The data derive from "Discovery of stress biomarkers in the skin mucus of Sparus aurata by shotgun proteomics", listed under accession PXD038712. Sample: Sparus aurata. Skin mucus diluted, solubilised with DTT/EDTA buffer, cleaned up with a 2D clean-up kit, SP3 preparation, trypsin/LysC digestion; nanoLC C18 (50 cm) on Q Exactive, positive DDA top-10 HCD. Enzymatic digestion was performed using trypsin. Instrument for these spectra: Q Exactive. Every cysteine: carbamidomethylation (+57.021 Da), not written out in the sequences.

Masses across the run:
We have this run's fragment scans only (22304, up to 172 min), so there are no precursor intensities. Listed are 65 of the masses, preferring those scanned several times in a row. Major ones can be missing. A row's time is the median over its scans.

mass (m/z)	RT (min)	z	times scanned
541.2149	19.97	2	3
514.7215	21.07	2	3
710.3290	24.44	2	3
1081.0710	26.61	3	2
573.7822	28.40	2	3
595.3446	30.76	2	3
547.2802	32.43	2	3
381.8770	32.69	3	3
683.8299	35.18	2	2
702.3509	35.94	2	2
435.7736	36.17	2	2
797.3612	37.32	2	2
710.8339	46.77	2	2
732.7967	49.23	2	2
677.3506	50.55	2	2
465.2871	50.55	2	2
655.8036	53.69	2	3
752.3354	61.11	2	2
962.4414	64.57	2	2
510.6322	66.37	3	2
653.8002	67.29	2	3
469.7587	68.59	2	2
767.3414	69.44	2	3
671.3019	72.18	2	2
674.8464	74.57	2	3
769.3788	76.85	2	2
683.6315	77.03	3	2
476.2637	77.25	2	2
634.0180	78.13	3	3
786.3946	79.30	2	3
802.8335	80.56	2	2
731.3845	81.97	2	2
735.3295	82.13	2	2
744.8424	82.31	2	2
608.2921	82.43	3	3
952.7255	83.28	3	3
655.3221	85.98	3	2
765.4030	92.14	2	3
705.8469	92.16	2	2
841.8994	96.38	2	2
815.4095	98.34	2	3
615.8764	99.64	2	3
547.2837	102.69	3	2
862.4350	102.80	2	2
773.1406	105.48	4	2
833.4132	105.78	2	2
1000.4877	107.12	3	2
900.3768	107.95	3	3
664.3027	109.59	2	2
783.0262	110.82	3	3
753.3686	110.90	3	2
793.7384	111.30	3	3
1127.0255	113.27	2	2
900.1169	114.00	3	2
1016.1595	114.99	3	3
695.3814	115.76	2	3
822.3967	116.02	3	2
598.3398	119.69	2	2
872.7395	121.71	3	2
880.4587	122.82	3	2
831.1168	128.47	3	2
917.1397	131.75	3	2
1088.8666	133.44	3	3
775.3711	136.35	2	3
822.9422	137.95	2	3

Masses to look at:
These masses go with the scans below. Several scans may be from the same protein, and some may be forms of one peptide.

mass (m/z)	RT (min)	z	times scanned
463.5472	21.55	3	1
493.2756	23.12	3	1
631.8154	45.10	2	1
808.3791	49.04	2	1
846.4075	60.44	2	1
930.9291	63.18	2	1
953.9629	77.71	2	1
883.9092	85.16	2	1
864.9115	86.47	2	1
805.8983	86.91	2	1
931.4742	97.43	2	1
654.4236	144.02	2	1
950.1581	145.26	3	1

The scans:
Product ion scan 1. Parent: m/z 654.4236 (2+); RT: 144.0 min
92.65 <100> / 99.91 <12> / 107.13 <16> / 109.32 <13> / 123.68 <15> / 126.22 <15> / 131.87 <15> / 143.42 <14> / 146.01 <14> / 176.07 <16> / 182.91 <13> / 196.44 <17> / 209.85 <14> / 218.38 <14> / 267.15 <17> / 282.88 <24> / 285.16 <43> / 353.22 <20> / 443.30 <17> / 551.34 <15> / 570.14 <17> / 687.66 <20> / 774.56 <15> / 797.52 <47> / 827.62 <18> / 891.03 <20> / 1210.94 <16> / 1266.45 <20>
Ranked matches: {"LNGILPLVSLLR": "low, 60%", "other": "low, 40%"}
Protein: Plakophilin 1b (PKP1, A0A671YUV4), if the peptide is right
Marked peaks: 797.52 = y7, 285.16 = b3, 267.15 = b3-H2O

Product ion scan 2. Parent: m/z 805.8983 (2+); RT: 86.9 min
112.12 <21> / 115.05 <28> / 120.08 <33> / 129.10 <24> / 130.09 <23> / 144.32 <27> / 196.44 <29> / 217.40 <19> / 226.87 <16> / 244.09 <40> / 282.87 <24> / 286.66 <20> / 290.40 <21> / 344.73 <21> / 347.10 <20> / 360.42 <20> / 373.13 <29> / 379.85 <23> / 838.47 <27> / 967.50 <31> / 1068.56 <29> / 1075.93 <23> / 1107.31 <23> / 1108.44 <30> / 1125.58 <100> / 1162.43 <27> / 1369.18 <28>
Ranked matches: {"GGEELGTELSNTLYK": "very high, 99%"}
Protein: Exosome component 7 (EXOSC7, A0A671XDA2)
Marked peaks: 1125.58 = y10, 244.09 = b3, 967.50 = y8, 373.13 = b4, 1068.56 = y9, 115.05 = b2, 838.47 = y7, 129.10 = y1-H2O, 130.09 = y1-NH3

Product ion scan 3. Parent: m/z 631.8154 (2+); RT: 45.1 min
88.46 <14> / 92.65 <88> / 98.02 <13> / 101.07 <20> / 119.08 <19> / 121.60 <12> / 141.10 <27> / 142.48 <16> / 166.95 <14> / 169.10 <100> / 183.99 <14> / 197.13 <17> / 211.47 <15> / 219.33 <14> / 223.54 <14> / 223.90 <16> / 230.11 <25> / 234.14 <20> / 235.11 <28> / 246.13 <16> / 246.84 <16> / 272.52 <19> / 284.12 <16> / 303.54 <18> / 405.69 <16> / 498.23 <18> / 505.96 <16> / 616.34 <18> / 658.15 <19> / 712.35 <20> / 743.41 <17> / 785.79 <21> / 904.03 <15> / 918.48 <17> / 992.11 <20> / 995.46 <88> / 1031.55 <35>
Ranked matches: {"APVPADSLYDSK": "high, 90%"}
Protein: Plectin b (LOC115567390, A0A671WSJ2)
Marked peaks: 169.10 = b2, 995.46 = y9, 141.10 = a2, 712.35 = y6, 234.14 = y2, 498.23 = y9++, 284.12 = internal-PAD

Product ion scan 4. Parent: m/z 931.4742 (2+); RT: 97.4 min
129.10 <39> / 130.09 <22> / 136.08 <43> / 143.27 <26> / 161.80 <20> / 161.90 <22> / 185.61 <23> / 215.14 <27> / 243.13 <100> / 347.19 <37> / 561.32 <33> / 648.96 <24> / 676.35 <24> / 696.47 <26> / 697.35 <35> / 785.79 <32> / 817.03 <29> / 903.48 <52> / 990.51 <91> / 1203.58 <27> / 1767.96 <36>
Ranked matches: {"LEVSDNTISGGLDTLAEK": "high, 90%"}
Protein: Acidic leucine-rich nuclear phosphoprotein 32 family member (LOC115581770, A0A671V0R0)
Marked peaks: 243.13 = b2, 990.51 = y10, 903.48 = y9, 129.10 = y1-H2O, 347.19 = y3, 561.32 = y5, 215.14 = a2, 676.35 = y6, 130.09 = y1-NH3

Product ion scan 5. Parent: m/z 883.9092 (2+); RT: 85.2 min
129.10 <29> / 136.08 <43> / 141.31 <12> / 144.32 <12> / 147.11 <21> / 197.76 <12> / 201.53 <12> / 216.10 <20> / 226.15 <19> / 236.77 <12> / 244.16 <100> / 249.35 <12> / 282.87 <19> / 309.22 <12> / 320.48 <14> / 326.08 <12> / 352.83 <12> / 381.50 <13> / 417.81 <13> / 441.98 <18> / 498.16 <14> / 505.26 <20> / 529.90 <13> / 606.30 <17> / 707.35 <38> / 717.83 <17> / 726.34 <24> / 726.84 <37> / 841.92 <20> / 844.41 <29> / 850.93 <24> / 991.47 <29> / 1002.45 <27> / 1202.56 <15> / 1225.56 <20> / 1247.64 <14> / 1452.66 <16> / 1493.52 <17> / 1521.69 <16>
Ranked matches: {"ISDPESFFHTTGCLR": "very high, 99%"}
Protein: Plakophilin 1b (PKP1, A0A671YUV4)
Marked peaks: 707.35 = y6, 726.84 = y12++ isotope, 844.41 = y7, 991.47 = y8, 726.34 = y12++, 505.26 = y4, 606.30 = y5, 717.83 = y12-NH3++

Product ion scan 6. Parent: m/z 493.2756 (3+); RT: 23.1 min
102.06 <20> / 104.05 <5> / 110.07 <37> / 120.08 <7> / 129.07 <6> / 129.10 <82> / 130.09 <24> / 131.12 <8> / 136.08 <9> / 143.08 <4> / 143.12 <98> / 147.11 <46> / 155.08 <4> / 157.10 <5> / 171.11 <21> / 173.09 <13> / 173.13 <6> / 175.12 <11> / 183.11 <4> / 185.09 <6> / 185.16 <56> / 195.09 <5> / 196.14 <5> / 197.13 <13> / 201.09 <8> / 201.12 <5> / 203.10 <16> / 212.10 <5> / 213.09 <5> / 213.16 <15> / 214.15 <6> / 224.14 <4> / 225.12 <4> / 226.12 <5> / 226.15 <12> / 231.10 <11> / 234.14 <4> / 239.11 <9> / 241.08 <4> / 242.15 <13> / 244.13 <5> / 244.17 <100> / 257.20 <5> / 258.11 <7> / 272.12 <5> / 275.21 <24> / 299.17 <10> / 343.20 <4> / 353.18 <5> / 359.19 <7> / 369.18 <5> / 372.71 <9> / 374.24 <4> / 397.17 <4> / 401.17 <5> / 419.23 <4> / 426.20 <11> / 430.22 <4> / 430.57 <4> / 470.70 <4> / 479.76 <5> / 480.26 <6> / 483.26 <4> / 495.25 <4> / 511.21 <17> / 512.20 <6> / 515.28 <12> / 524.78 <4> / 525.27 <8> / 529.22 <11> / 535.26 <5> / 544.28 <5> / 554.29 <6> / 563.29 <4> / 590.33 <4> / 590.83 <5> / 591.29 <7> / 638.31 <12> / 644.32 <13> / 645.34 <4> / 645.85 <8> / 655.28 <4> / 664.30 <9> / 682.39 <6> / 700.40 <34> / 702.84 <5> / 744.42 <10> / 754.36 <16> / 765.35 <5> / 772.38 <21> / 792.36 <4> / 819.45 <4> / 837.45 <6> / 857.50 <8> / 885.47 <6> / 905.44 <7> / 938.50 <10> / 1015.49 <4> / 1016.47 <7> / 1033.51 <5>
Ranked matches: {"GLQLQTHPNVDKK": "very high, 99%"}
Protein: Coatomer subunit delta (ARCN1, A0A671UKN7)
Marked peaks: 143.12 = a2, 129.10 = y1-H2O, 147.11 = y1, 110.07 = immonium H, 700.40 = y6, 130.09 = y1-NH3, 275.21 = y2, 171.11 = b2, 426.20 = internal-PNVD, 299.17 = b3, 938.50 = y8, 645.85 = y11-NH3++, 525.27 = y9-NH3++, 554.29 = internal-PNVDK, 837.45 = y7, 682.39 = y6-H2O, 480.26 = internal-LQTH, 590.83 = y10++ isotope, 257.20 = y2-H2O, 524.78 = y9-H2O++, 419.23 = y7++, 343.20 = internal-LQT, 590.33 = y10++, 819.45 = y7-H2O

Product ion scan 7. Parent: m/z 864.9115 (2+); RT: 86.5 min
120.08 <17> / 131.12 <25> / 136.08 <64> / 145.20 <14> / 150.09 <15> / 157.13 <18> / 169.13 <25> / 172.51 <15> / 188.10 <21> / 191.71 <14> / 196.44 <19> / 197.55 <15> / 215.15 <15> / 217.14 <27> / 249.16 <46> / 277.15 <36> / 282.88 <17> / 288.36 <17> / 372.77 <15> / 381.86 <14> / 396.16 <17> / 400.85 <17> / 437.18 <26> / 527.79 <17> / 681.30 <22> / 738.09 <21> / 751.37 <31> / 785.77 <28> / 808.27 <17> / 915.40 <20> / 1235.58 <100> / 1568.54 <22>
Ranked matches: not identified

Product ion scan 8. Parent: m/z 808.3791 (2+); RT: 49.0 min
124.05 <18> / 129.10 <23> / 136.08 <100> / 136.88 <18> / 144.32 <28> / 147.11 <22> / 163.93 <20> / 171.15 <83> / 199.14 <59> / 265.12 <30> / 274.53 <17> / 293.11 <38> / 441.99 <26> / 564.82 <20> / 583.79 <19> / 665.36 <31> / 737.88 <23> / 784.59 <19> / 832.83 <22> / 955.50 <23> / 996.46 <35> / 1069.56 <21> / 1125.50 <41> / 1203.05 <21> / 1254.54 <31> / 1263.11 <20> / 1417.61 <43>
Ranked matches: {"VVYEEDSEYQNIK": "very high, 99%"}
Protein: Spermine synthase (SMS, A0A671TST9)
Marked peaks: 136.08 = immonium Y, 171.15 = a2, 199.14 = b2, 1417.61 = y11, 1125.50 = y9, 293.11 = internal-YE, 996.46 = y8, 665.36 = y5, 1254.54 = y10, 265.12 = internal-YE-CO, 129.10 = y1-H2O, 147.11 = y1

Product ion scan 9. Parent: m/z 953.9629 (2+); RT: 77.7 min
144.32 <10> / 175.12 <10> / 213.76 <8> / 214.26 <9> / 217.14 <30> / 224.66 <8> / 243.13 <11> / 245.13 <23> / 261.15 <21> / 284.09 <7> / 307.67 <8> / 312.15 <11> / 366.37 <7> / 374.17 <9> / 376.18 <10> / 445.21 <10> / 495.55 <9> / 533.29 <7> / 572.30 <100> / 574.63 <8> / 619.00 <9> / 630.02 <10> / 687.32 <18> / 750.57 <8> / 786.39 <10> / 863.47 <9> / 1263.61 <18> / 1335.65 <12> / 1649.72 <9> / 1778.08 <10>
Ranked matches: {"MLEAQAGTGYVVDPVDNK": "very high, 99%"}
Protein: Plectin b (LOC115567390, A0A671WSJ2)
Marked peaks: 572.30 = y5, 217.14 = a2, 245.13 = b2, 261.15 = y2, 687.32 = y6, 1263.61 = y12, 243.13 = internal-LE, 312.15 = internal-VDP, 376.18 = y3, 445.21 = b4, 786.39 = y7, 374.17 = b3

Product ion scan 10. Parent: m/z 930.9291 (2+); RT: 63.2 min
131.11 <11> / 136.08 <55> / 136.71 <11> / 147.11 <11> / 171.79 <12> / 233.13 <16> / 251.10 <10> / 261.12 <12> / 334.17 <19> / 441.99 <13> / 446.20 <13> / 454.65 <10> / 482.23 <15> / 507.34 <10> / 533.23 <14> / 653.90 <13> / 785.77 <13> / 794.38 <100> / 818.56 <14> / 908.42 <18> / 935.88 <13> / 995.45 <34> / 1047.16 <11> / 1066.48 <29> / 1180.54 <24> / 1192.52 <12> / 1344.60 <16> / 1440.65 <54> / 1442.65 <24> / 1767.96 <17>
Ranked matches: {"GLYSPYNASNPGSAYGSR": "high, 90%"}
Protein: Plectin b (LOC115567390, A0A671WSJ2)
Marked peaks: 794.38 = y8, 136.08 = immonium Y, 1440.65 = y14, 995.45 = y10, 1066.48 = y11, 1180.54 = y12, 334.17 = b3, 908.42 = y9, 233.13 = internal-PY-CO, 482.23 = y4, 533.23 = internal-PYNAS, 446.20 = y9-NH3++, 261.12 = internal-PY, 251.10 = internal-YS

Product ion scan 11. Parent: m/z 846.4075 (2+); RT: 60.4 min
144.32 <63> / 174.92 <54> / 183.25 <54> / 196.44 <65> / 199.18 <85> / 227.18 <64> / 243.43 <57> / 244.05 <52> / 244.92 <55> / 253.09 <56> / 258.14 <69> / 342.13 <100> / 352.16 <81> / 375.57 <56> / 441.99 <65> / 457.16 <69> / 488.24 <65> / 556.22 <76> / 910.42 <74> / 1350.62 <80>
Ranked matches: {"LLDPEDVDVAHPDEK": "high, 90%"}
Protein: Plectin b (LOC115567390, A0A671WSJ2)
Marked peaks: 342.13 = internal-DPE, 199.18 = a2, 1350.62 = y12, 910.42 = y8, 457.16 = internal-DPED, 258.14 = y2-H2O, 488.24 = y4, 227.18 = b2

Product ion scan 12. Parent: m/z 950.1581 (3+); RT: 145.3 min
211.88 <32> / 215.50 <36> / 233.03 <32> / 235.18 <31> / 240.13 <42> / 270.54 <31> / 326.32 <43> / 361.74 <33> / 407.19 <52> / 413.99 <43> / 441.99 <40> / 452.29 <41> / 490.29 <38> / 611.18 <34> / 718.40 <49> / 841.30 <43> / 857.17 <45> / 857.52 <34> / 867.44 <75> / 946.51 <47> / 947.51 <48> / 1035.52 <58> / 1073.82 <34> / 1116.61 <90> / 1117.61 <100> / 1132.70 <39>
Ranked matches: {"APAVIWNDPAEETGPIAGILDIDTLEK": "high, 90%"}
Protein: Plectin b (LOC115567390, A0A671WSJ2)
Marked peaks: 1117.61 = y10 isotope, 1116.61 = y10, 867.44 = b8, 1035.52 = b10, 718.40 = y6, 947.51 = y8 isotope, 946.51 = y8, 240.13 = b3, 452.29 = b5, 490.29 = y4

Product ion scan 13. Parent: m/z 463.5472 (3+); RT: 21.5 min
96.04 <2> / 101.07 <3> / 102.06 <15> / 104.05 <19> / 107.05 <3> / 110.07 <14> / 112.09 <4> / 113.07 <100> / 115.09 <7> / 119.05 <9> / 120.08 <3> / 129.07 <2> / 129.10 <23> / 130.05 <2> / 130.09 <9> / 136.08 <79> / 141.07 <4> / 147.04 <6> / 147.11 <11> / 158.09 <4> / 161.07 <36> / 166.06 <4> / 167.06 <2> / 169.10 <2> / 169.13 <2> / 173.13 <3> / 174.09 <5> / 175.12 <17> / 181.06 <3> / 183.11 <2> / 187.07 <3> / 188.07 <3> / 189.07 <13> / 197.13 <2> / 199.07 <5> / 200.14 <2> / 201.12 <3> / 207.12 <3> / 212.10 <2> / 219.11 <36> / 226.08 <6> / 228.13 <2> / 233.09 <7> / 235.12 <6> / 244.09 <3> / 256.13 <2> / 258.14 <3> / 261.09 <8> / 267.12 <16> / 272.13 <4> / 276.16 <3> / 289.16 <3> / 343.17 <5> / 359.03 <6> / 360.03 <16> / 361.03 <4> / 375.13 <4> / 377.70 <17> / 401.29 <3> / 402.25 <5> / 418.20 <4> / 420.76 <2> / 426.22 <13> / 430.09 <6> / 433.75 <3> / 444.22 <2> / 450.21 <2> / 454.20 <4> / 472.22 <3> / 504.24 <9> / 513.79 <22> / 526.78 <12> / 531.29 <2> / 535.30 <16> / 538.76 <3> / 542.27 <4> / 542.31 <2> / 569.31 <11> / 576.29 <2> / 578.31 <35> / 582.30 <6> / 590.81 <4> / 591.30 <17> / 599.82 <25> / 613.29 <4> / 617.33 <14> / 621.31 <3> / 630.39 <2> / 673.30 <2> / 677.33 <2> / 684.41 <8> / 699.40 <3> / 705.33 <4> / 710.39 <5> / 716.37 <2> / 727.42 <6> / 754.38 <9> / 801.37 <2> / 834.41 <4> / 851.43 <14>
Ranked matches: {"YMENPHLNNEK": "very high, 99%"}
Protein: Methyltransferase-like protein 27 (LOC115591624, A0A671UQD7)
Marked peaks: 136.08 = immonium Y, 129.10 = y1-H2O, 104.05 = immonium M, 377.70 = y6++, 267.12 = a2, 102.06 = immonium E, 617.33 = y5, 110.07 = immonium H, 851.43 = y7, 426.22 = y7++, 147.11 = y1, 504.24 = y4, 754.38 = y6, 130.09 = y1-NH3, 834.41 = y7-NH3, 375.13 = internal-MEN, 705.33 = internal-PHLNNE, 613.29 = y10++, 258.14 = y2-H2O, 538.76 = y9-H2O++, 276.16 = y2, 576.29 = internal-PHLNN

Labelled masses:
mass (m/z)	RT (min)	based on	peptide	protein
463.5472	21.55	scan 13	YMENPHLNNEK	Methyltransferase-like protein 27 (A0A671UQD7)
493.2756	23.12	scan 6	GLQLQTHPNVDKK	ARCN1
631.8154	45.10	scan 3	APVPADSLYDSK	Plectin b (A0A671WSJ2)
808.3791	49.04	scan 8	VVYEEDSEYQNIK	SMS
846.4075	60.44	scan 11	LLDPEDVDVAHPDEK	Plectin b (A0A671WSJ2)
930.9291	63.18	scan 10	GLYSPYNASNPGSAYGSR	Plectin b (A0A671WSJ2)
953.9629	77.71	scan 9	MLEAQAGTGYVVDPVDNK	Plectin b (A0A671WSJ2)
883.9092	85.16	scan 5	ISDPESFFHTTGCLR	PKP1
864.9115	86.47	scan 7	unassigned	-
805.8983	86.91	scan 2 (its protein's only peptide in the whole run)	GGEELGTELSNTLYK	EXOSC7 (rests on one peptide)
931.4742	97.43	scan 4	LEVSDNTISGGLDTLAEK	Acidic leucine-rich nuclear phosphoprotein 32 family member (A0A671V0R0)
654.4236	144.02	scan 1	LNGILPLVSLLR (uncertain)	PKP1, if the peptide is right
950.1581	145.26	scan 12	APAVIWNDPAEETGPIAGILDIDTLEK	Plectin b (A0A671WSJ2)

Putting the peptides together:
- Scans 3, 9, 10, 11 and 12: 5 peptides of Plectin b (LOC115567390, A0A671WSJ2). These scans cover residues 288-302, 3101-3118, 3354-3365, 4307-4333 and 4515-4532 of its 4581 residues.